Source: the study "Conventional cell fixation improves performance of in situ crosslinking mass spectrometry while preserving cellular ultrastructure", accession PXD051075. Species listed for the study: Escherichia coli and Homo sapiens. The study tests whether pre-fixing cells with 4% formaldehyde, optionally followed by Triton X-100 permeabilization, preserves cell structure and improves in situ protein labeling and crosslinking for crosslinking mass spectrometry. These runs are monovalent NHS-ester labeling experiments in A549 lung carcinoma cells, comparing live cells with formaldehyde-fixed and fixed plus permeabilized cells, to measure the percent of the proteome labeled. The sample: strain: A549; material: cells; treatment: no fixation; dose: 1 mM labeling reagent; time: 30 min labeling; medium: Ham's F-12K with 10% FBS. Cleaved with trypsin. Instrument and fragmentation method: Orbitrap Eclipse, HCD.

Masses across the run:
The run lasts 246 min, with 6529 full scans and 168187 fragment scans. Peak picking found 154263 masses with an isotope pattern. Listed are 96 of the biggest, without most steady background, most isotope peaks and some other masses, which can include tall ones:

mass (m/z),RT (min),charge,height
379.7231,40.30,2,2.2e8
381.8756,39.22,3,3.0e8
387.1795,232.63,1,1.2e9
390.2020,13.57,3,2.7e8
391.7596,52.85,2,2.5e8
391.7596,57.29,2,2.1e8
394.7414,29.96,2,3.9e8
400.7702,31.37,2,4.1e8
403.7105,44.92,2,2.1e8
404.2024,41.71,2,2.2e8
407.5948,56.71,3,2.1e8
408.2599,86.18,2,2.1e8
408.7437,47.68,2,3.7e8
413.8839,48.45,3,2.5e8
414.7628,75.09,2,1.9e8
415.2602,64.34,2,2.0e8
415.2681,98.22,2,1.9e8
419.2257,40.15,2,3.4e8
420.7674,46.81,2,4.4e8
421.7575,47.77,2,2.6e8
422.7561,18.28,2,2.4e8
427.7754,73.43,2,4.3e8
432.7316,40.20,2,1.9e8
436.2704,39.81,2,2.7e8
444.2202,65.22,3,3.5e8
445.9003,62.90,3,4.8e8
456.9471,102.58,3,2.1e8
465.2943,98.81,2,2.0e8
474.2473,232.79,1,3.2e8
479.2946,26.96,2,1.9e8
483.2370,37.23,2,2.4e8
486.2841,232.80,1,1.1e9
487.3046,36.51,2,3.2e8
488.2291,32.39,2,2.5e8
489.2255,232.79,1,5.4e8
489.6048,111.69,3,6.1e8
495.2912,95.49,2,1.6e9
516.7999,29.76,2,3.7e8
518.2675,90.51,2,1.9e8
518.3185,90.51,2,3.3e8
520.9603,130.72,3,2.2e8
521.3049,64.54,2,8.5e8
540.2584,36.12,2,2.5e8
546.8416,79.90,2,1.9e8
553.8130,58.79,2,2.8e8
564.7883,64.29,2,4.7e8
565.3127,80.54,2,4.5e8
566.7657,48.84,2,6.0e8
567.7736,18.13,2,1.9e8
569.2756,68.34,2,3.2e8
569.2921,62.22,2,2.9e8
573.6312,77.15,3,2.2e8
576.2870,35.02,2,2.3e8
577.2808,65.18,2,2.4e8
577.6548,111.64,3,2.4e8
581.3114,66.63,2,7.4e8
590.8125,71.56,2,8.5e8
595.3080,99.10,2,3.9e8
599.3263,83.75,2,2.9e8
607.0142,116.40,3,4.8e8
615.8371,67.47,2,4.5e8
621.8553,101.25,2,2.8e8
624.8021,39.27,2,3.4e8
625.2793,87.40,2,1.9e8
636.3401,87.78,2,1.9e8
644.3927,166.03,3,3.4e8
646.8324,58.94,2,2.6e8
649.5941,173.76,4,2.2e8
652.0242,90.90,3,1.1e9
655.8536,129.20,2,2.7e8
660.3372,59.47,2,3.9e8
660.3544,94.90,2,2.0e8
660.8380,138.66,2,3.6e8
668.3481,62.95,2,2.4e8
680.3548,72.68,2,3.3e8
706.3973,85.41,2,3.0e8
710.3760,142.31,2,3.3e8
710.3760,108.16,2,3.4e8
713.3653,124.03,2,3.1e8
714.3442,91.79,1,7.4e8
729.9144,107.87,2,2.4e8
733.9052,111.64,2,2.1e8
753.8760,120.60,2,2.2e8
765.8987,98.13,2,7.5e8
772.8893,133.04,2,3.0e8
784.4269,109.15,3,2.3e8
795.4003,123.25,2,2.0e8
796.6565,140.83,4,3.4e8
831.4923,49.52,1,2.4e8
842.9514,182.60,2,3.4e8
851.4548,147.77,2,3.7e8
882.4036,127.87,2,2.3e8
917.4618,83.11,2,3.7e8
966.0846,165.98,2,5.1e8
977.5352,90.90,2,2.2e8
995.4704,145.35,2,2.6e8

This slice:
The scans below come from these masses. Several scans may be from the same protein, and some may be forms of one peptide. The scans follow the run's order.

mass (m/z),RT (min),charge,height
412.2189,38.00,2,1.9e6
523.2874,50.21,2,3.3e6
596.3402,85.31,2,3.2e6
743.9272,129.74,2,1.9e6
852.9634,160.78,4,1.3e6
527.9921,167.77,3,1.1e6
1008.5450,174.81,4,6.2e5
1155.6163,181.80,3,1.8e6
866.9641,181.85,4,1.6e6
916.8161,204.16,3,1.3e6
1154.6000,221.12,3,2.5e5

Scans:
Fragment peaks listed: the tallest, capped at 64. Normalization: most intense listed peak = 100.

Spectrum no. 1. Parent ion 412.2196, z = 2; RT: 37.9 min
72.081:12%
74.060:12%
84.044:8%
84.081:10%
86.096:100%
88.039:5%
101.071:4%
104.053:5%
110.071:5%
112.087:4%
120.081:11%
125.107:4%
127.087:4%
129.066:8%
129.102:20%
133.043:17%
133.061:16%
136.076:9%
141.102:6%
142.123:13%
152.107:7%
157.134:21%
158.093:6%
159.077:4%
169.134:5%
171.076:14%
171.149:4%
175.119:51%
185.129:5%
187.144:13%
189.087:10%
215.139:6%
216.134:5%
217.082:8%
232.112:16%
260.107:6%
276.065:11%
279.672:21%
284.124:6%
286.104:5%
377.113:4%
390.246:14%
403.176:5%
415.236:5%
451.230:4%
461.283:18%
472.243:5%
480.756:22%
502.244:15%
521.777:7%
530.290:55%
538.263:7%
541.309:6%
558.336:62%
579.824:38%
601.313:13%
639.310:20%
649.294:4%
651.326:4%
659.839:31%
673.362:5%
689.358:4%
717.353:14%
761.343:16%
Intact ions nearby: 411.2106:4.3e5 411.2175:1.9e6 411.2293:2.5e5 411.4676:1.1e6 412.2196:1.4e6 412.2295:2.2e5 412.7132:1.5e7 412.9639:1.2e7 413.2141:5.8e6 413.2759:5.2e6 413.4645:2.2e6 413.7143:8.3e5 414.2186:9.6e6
ID: ALTSFER 0.90
Fragment matches: 175.12 = y(1), 451.23 = y(3), 538.26 = y(4), 639.31 = y(5), 185.13 = b(2), 158.09 = y(1)-NH3, 157.13 = a(2), 74.06 = immonium T, 84.04 = immonium E-H2O, 86.10 = immonium L/I, 112.09 = immonium R-NH3, 120.08 = immonium F

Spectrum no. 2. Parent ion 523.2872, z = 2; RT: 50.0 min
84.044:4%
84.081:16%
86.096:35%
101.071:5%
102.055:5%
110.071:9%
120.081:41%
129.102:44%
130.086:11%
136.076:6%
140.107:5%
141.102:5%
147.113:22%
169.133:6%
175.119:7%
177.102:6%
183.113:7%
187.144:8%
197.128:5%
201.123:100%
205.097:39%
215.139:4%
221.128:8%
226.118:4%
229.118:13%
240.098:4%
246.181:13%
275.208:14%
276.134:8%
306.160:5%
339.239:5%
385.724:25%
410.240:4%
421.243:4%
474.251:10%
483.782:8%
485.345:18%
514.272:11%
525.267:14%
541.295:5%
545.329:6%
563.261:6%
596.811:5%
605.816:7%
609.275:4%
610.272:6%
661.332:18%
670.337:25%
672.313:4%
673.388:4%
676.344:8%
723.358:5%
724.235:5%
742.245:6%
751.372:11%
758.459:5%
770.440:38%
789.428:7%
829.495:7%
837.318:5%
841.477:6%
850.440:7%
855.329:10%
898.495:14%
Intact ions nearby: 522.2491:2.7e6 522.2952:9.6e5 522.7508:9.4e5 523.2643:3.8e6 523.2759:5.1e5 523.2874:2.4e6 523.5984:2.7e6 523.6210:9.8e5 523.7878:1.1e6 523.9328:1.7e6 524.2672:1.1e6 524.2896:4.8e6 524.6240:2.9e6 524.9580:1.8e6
ID: FGAPQK[Propionyl]DVK 0.90
Fragment matches: 147.11 = y(1), 246.18 = y(2), 545.33 = y(4), 673.39 = y(5), 770.44 = y(6), 385.72 = y(6)(2+), 841.48 = y(7), 421.24 = y(7)(2+), 898.50 = y(8), 205.10 = b(2), 276.13 = b(3), 129.10 = y(1)-H2O, 130.09 = y(1)-NH3, 177.10 = a(2), 226.12 = internal GAP, 410.24 = internal PQK[Propionyl], 525.27 = internal PQK[Propionyl]D, 84.04 = immonium Q-NH3, 84.08 = immonium K-NH3, 101.07 = immonium Q, 120.08 = immonium F

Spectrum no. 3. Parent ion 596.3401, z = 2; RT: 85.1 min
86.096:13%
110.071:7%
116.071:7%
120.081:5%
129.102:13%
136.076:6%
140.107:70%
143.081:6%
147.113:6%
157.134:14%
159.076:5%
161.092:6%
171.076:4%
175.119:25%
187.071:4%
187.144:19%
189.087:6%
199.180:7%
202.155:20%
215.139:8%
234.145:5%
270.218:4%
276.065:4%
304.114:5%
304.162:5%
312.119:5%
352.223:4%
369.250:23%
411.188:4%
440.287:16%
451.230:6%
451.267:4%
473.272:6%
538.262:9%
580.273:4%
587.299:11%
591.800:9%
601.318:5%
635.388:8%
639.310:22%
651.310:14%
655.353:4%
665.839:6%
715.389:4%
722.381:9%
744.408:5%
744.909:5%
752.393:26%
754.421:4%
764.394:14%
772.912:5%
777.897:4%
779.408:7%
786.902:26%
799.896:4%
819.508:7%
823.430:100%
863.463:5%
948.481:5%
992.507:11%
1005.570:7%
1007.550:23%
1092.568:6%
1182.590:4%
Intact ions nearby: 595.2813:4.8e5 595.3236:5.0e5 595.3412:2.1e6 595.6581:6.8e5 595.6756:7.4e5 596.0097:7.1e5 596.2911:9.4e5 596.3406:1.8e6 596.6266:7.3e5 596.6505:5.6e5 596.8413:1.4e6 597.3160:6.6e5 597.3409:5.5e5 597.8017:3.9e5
Compared with scan 1, the neutral mass is about 368.24 Da heavier. Shared peaks include scan 1's y(1), y(3), y(4) and y(5).
ID: K[Propionyl]K[Propionyl]ALTSFER 0.80; or [Propionyl]-KK[Propionyl]ALTSFER 0.05
The fragments leave the site open.
Fragment matches (top candidate): 175.12 = y(1), 304.16 = y(2), 451.23 = y(3), 538.26 = y(4), 639.31 = y(5), 752.39 = y(6), 823.43 = y(7), 1007.55 = y(8), 369.25 = b(2), 440.29 = b(3), 352.22 = b(2)-NH3, 157.13 = a(1), 161.09 = internal TS-CO, 171.08 = internal TS-H2O, 187.14 = internal LT-CO, 189.09 = internal TS, 215.14 = internal LT, 86.10 = immonium L/I, 120.08 = immonium F

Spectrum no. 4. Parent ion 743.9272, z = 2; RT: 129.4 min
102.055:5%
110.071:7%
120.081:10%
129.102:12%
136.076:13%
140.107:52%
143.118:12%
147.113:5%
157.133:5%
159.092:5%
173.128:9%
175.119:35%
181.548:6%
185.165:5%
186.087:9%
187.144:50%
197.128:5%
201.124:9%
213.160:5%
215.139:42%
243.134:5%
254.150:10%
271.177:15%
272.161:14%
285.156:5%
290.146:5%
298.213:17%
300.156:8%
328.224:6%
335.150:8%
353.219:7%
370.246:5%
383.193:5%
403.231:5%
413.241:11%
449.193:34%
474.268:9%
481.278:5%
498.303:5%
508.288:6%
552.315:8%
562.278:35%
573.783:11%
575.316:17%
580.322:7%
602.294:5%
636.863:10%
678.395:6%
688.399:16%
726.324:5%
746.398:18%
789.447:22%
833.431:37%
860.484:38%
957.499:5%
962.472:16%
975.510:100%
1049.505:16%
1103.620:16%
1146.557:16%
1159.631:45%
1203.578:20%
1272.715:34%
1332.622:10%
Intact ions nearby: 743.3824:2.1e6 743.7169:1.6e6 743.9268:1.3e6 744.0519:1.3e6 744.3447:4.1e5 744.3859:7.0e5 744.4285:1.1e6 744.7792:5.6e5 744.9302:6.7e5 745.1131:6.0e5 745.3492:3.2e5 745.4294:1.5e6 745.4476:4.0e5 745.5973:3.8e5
ID: TILK[Propionyl]DATLTALDR 0.90
Fragment matches: 175.12 = y(1), 290.15 = y(2), 403.23 = y(3), 474.27 = y(4), 575.32 = y(5), 688.40 = y(6), 789.45 = y(7), 860.48 = y(8), 975.51 = y(9), 1159.63 = y(10), 580.32 = y(10)(2+), 1272.72 = y(11), 636.86 = y(11)(2+), 215.14 = b(2), 328.22 = b(3), 957.50 = y(9)-H2O, 197.13 = b(2)-H2O, 187.14 = a(2), 272.16 = internal K[Propionyl]D-CO, 298.21 = internal LK[Propionyl], 300.16 = internal K[Propionyl]D, 413.24 = internal LK[Propionyl]D

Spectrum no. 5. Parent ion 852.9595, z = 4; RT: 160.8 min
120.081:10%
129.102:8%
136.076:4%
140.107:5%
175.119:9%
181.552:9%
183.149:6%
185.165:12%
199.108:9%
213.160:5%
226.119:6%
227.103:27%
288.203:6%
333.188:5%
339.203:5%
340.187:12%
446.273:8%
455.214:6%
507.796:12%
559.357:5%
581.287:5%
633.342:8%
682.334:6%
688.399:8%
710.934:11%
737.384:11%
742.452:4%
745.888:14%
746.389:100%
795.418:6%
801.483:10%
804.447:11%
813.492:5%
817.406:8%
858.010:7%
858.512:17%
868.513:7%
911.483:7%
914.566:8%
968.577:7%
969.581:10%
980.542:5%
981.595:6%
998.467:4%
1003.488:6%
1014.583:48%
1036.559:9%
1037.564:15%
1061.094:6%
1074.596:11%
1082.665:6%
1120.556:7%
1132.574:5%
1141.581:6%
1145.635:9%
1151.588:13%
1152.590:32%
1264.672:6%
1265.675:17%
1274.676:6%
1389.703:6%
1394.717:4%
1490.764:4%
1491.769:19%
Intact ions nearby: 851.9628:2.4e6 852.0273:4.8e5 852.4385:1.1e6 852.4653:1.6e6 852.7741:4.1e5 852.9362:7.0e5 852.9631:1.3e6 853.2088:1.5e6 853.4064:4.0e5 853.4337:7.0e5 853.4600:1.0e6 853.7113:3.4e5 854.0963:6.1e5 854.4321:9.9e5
ID: VLKEVEAVIPDHC[Carbamidomethyl]IFASNTSALPISEIAAVSK 0.90
Fragment matches: 804.45 = y(8), 1014.58 = y(10), 507.80 = y(10)(2+), 213.16 = b(2), 868.51 = b(8), 981.60 = b(9), 1490.76 = b(13), 745.89 = b(13)(2+), 911.48 = b(16)(2+), 1141.58 = b(21)(2+), 129.10 = y(1)-H2O, 1132.57 = b(21)-H2O(2+), 185.17 = a(2), 120.08 = immonium F
Apparently also in the isolation window: GVGTDEAC[Carbamidomethyl]LIEILASR (2+, m/z 852.44): 175.12 = y(1), 333.19 = y(3), 446.27 = y(4), 559.36 = y(5), 688.40 = y(6), 801.48 = y(7), 914.57 = y(8), 1074.60 = y(9), 1145.64 = y(10), 1274.68 = y(11), 1389.70 = y(12)

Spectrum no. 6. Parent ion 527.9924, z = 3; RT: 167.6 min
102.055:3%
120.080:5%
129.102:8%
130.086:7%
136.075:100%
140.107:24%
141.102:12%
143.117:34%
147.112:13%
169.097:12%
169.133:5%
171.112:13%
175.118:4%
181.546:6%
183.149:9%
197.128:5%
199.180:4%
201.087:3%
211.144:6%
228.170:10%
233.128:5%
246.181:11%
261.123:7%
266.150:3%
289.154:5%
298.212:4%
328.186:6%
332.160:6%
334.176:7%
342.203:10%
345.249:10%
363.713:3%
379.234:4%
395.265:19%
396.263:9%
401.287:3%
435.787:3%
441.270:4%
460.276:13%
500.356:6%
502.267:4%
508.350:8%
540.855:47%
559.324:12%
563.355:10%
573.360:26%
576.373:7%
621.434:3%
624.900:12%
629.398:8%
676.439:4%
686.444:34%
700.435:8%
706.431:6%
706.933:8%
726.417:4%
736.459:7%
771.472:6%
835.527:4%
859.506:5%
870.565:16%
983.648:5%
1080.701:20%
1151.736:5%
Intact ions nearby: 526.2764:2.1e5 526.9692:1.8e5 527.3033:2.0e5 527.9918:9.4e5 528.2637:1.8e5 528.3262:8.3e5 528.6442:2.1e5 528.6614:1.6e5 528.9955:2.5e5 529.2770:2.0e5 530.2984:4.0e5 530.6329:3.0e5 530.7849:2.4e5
ID: GLYPAPLK[Propionyl]IIDVVK 0.90
Fragment matches: 147.11 = y(1), 246.18 = y(2), 345.25 = y(3), 460.28 = y(4), 573.36 = y(5), 686.44 = y(6), 870.57 = y(7), 435.79 = y(7)(2+), 983.65 = y(8), 1080.70 = y(9), 540.86 = y(9)(2+), 1151.74 = y(10), 576.37 = y(10)(2+), 624.90 = y(11)(2+), 706.43 = y(12)(2+), 171.11 = b(2), 334.18 = b(3), 502.27 = b(5), 129.10 = y(1)-H2O, 130.09 = y(1)-NH3, 228.17 = y(2)-H2O, 143.12 = a(2), 141.10 = internal PA-CO, 169.10 = internal PA, 183.15 = internal PL-CO, 211.14 = internal PL, 233.13 = internal YP-CO, 261.12 = internal YP, 266.15 = internal PAP, 298.21 = internal LK[Propionyl], 328.19 = internal IDV, 332.16 = internal YPA, 342.20 = internal IID, 379.23 = internal PAPL, 395.27 = internal PLK[Propionyl], 441.27 = internal IIDV, 508.35 = internal PLK[Propionyl]I, 563.36 = internal PAPLK[Propionyl], 621.43 = internal PLK[Propionyl]II, 676.44 = internal PAPLK[Propionyl]I, 736.46 = internal PLK[Propionyl]IID, 136.08 = immonium Y, 706.93 = y(12)(2+) isotope

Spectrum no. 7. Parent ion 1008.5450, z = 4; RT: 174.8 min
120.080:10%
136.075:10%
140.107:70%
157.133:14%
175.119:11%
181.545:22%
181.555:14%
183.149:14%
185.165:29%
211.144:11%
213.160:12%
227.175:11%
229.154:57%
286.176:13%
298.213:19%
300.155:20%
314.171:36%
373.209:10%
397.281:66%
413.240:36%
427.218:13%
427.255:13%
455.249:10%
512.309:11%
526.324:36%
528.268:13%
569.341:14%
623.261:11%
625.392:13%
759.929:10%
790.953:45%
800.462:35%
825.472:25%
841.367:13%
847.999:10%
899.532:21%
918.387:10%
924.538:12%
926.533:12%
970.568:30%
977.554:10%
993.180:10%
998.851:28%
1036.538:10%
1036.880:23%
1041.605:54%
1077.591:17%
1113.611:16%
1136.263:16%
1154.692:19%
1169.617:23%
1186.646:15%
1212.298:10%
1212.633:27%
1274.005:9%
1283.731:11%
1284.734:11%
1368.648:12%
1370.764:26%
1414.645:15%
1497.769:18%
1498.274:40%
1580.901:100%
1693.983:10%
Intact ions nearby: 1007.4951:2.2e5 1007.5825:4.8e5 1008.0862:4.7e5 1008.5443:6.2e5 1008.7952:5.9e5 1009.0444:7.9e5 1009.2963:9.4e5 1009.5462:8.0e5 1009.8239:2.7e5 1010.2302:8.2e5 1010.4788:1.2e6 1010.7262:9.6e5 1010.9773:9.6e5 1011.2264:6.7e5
ID: VLK[Propionyl]EVEAVIPDHC[Carbamidomethyl]IFASNTSALPISEIAAVSK[Propionyl]RPEK 0.90
Fragment matches: 373.21 = y(3), 800.46 = y(6), 899.53 = y(7), 970.57 = y(8), 1041.61 = y(9), 1154.69 = y(10), 1283.73 = y(11), 1370.76 = y(12), 1580.90 = y(14), 790.95 = y(14)(2+), 1693.98 = y(15), 926.53 = y(17)(2+), 1077.59 = y(20)(2+), 1186.65 = y(22)(2+), 1497.77 = y(27)(2+), 998.85 = y(27)(3+), 1036.54 = y(28)(3+), 1136.26 = y(31)(3+), 1212.30 = y(33)(3+), 213.16 = b(2), 397.28 = b(3), 526.32 = b(4), 625.39 = b(5), 825.47 = b(7), 413.24 = b(7)(2+), 924.54 = b(8), 569.34 = y(10)-NH3(2+), 185.17 = a(2), 183.15 = internal IP-CO, 211.14 = internal IP, 286.18 = internal K[Propionyl]E-CO, 298.21 = internal LK[Propionyl], 300.16 = internal VEA, 314.17 = internal K[Propionyl]E, 427.22 = internal PISE, 427.26 = internal LK[Propionyl]E, 623.26 = internal PDHC[Carbamidomethyl]I, 120.08 = immonium F, 1036.88 = y(28)(3+) isotope, 1212.63 = y(33)(3+) isotope, 1284.73 = y(11) isotope, 1498.27 = y(27)(2+) isotope

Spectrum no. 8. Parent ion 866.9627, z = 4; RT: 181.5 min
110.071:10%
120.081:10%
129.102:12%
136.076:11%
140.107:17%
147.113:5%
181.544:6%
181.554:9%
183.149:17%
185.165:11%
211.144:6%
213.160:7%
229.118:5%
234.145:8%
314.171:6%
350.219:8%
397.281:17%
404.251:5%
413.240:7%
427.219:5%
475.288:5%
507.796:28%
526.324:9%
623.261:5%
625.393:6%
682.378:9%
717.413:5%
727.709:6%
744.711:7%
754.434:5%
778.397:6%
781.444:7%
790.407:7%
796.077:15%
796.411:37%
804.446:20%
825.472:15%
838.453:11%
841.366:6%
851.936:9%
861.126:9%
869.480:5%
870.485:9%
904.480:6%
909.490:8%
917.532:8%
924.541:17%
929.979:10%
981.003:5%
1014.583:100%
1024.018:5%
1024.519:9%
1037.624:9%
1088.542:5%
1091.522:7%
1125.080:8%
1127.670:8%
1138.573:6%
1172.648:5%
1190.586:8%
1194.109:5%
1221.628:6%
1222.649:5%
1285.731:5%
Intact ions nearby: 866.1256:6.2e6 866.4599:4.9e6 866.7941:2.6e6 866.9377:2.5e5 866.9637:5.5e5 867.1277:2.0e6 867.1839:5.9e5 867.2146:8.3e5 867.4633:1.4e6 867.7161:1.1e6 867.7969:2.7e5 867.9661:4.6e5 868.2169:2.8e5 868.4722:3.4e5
Against scan 5, the neutral mass is about 56.01 Da heavier. Recurring here: scan 5's b(2), y(8), y(10) and y(10)(2+). Moved by the same mass: scan 5's b(8) to 924.54, b(9) to 1037.62.
ID: VLK[Propionyl]EVEAVIPDHC[Carbamidomethyl]IFASNTSALPISEIAAVSK 0.90
Fragment matches: 147.11 = y(1), 234.15 = y(2), 404.25 = y(4), 475.29 = y(5), 717.41 = y(7), 804.45 = y(8), 917.53 = y(9), 1014.58 = y(10), 507.80 = y(10)(2+), 1127.67 = y(11), 1285.73 = y(13), 904.48 = y(26)(3+), 213.16 = b(2), 397.28 = b(3), 526.32 = b(4), 625.39 = b(5), 754.43 = b(6), 825.47 = b(7), 413.24 = b(7)(2+), 924.54 = b(8), 1037.62 = b(9), 129.10 = y(1)-H2O, 185.17 = a(2), 183.15 = internal IP-CO, 211.14 = internal IP, 229.12 = internal EV, 314.17 = internal K[Propionyl]E, 427.22 = internal PISE, 623.26 = internal PDHC[Carbamidomethyl]I, 110.07 = immonium H, 120.08 = immonium F

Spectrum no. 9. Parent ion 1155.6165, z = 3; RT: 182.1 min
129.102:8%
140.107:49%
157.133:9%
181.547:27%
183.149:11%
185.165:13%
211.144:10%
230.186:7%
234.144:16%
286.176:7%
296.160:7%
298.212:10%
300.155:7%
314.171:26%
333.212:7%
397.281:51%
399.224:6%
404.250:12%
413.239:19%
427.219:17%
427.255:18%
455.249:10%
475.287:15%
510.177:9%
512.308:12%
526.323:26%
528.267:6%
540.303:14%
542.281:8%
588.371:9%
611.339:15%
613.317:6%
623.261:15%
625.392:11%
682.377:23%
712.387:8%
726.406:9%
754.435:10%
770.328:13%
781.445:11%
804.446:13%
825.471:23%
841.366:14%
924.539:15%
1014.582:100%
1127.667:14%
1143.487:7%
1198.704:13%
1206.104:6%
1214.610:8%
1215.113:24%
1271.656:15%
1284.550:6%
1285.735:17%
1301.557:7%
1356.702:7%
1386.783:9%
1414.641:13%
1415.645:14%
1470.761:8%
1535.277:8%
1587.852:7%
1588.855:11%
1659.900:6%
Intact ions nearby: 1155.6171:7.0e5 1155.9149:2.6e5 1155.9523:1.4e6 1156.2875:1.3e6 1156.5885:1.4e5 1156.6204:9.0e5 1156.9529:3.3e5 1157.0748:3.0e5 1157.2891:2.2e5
The same neutral mass as scan 8, at another charge. The peaks in common include that scan's b(8), y(2), y(4), y(5), y(8), y(10), y(11) and y(13).
ID: VLK[Propionyl]EVEAVIPDHC[Carbamidomethyl]IFASNTSALPISEIAAVSK 0.90
Fragment matches: 234.14 = y(2), 333.21 = y(3), 404.25 = y(4), 475.29 = y(5), 588.37 = y(6), 804.45 = y(8), 1014.58 = y(10), 1127.67 = y(11), 1198.70 = y(12), 1285.74 = y(13), 1587.85 = y(16), 1214.61 = y(23)(2+), 397.28 = b(3), 526.32 = b(4), 625.39 = b(5), 754.44 = b(6), 825.47 = b(7), 413.24 = b(7)(2+), 924.54 = b(8), 129.10 = y(1)-H2O, 286.18 = y(6)-NH3(2+), 1206.10 = y(23)-NH3(2+), 185.17 = a(2), 183.15 = internal IP-CO, 211.14 = internal IP, 296.16 = internal K[Propionyl]E-H2O, 298.21 = internal LK[Propionyl], 300.16 = internal VEA, 314.17 = internal K[Propionyl]E, 399.22 = internal VEAV, 427.22 = internal PISE, 427.26 = internal LK[Propionyl]E, 510.18 = internal PDHC[Carbamidomethyl], 540.30 = internal PISEI, 542.28 = internal K[Propionyl]EVE, 611.34 = internal PISEIA, 623.26 = internal PDHC[Carbamidomethyl]I, 770.33 = internal PDHC[Carbamidomethyl]IF, 1588.86 = y(16) isotope

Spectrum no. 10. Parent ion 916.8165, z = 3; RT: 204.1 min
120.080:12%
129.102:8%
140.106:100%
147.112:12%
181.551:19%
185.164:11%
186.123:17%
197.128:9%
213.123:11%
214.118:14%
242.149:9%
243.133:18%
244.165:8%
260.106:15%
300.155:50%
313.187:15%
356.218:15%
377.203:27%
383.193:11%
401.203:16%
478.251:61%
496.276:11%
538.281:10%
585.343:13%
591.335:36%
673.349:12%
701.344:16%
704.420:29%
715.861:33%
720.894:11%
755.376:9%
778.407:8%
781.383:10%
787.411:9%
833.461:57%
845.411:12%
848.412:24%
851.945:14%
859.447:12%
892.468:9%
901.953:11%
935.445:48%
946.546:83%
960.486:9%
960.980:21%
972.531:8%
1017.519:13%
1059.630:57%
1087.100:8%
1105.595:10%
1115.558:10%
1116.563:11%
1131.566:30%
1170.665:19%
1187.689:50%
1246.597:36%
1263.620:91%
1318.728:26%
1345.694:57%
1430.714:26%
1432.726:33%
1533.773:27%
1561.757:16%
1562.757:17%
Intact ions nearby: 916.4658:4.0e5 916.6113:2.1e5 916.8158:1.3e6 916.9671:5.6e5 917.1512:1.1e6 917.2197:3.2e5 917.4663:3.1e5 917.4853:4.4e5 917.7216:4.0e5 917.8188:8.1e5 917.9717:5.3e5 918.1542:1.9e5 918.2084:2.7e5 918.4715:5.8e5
ID: VIGMHYFSPVDK[Propionyl]MQLLEIITTEK 0.90
Fragment matches: 147.11 = y(1), 377.20 = y(3), 478.25 = y(4), 591.34 = y(5), 704.42 = y(6), 833.46 = y(7), 946.55 = y(8), 1059.63 = y(9), 1187.69 = y(10), 1318.73 = y(11), 538.28 = b(5), 701.34 = b(6), 848.41 = b(7), 935.45 = b(8), 1131.57 = b(10), 1246.60 = b(11), 1430.71 = b(12), 715.86 = b(12)(2+), 1561.76 = b(13), 781.38 = b(13)(2+), 845.41 = b(14)(2+), 901.95 = b(15)(2+), 129.10 = y(1)-H2O, 1170.67 = y(10)-NH3, 585.34 = y(10)-H2O(2+), 185.16 = a(2), 673.35 = a(6), 197.13 = internal PV, 242.15 = internal QL, 243.13 = internal LE, 260.11 = internal MQ, 300.16 = internal DK[Propionyl], 356.22 = internal LLE, 496.28 = internal PVDK[Propionyl], 755.38 = internal PVDK[Propionyl]MQ, 120.08 = immonium F, 1562.76 = b(13) isotope

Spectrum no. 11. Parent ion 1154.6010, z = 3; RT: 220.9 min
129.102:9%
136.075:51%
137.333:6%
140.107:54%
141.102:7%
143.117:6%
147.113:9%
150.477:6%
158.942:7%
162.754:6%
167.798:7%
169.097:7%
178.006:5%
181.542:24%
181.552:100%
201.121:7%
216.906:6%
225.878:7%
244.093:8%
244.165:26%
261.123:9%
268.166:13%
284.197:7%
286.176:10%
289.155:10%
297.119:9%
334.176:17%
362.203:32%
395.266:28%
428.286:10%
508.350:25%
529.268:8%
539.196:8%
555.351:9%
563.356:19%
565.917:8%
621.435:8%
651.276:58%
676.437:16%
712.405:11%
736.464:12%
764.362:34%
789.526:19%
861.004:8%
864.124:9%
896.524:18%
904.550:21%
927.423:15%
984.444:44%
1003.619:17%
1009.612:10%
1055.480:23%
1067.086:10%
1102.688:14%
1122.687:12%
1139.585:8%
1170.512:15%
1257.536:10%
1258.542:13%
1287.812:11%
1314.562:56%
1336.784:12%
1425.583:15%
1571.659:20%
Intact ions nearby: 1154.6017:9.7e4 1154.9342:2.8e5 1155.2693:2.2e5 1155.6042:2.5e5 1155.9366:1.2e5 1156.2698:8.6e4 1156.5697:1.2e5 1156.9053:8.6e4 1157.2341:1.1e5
ID: GLYPAPLK[Propionyl]IIDVVK[Propionyl]TGIEQGSDAGYLC[Carbamidomethyl]ESQK 0.90
Fragment matches: 147.11 = y(1), 362.20 = y(3), 651.28 = y(5), 764.36 = y(6), 927.42 = y(7), 984.44 = y(8), 1055.48 = y(9), 1170.51 = y(10), 1257.54 = y(11), 1314.56 = y(12), 1571.66 = y(14), 334.18 = b(3), 712.41 = b(7), 896.52 = b(8), 1009.61 = b(9), 1122.69 = b(10), 1336.78 = b(12), 129.10 = y(1)-H2O, 1425.58 = y(13)-NH3, 143.12 = a(2), 141.10 = internal PA-CO, 169.10 = internal PA, 244.09 = internal DAG, 261.12 = internal YP, 268.17 = internal K[Propionyl]T-H2O, 284.20 = internal VK[Propionyl], 286.18 = internal K[Propionyl]T, 395.27 = internal PLK[Propionyl], 508.35 = internal PLK[Propionyl]I, 563.36 = internal PAPLK[Propionyl], 621.44 = internal PLK[Propionyl]II, 676.44 = internal PAPLK[Propionyl]I, 736.46 = internal PLK[Propionyl]IID, 136.08 = immonium Y, 1258.54 = y(11) isotope

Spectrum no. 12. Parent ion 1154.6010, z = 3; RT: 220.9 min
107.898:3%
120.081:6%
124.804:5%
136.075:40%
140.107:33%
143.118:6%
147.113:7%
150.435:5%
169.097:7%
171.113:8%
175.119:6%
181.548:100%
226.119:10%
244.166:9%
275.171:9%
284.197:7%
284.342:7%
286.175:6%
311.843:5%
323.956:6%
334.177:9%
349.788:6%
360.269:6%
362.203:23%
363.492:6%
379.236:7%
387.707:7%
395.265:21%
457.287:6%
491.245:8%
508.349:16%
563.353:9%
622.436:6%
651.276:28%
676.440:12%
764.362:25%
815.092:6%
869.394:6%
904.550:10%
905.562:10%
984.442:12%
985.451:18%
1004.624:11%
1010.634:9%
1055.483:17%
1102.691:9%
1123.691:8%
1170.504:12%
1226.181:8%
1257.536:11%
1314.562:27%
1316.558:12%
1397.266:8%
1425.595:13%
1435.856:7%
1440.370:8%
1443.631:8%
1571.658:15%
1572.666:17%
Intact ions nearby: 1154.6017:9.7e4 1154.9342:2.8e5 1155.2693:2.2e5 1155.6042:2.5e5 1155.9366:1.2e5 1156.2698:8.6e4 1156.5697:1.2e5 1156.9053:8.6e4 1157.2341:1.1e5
The same precursor as scan 11 and at about the same time. The peaks in common include that scan's y(5), y(6), y(8), y(9), y(10), y(11), y(12) and y(14).
ID: GLYPAPLK[Propionyl]IIDVVK[Propionyl]TGIEQGSDAGYLC[Carbamidomethyl]ESQK 0.85
Fragment matches: 147.11 = y(1), 275.17 = y(2), 362.20 = y(3), 491.25 = y(4), 651.28 = y(5), 764.36 = y(6), 984.44 = y(8), 1055.48 = y(9), 1170.50 = y(10), 1257.54 = y(11), 1314.56 = y(12), 1571.66 = y(14), 171.11 = b(2), 334.18 = b(3), 1435.86 = b(13), 1425.60 = y(13)-NH3, 1397.27 = b(26)-H2O(2+), 143.12 = a(2), 379.24 = internal PAPL, 395.27 = internal PLK[Propionyl], 508.35 = internal PLK[Propionyl]I, 563.35 = internal PAPLK[Propionyl], 676.44 = internal PAPLK[Propionyl]I, 136.08 = immonium Y, 1572.67 = y(14) isotope

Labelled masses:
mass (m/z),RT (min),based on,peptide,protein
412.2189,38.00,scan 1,ALTSFER,HADHA
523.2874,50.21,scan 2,FGAPQK[Propionyl]DVK,HADHA
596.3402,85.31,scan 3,K[Propionyl]K[Propionyl]ALTSFER (site uncertain),HADHA
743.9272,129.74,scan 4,TILK[Propionyl]DATLTALDR,HADHA
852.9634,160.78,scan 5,VLKEVEAVIPDHC[Carbamidomethyl]IFASNTSALPISEIAAVSK,HADHA
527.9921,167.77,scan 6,GLYPAPLK[Propionyl]IIDVVK,HADHA
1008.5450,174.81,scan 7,VLK[Propionyl]EVEAVIPDHC[Carbamidomethyl]IFASNTSALPISEIAAVSK[Propionyl]RPEK,HADHA
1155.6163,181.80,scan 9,VLK[Propionyl]EVEAVIPDHC[Carbamidomethyl]IFASNTSALPISEIAAVSK,HADHA
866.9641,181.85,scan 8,VLK[Propionyl]EVEAVIPDHC[Carbamidomethyl]IFASNTSALPISEIAAVSK,HADHA
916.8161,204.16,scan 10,VIGMHYFSPVDK[Propionyl]MQLLEIITTEK,HADHA
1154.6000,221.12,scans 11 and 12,GLYPAPLK[Propionyl]IIDVVK[Propionyl]TGIEQGSDAGYLC[Carbamidomethyl]ESQK,HADHA

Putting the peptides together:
- Scans 1, 2, 3, 4, 5, 6, 7, 8, 9, 10, 11 and 12: 9 peptides of Trifunctional enzyme subunit alpha, mitochondrial (HADHA, P40939). These scans cover residues 296-326, 354-362, 387-399, 414-422 and 458-516 of its 763 residues.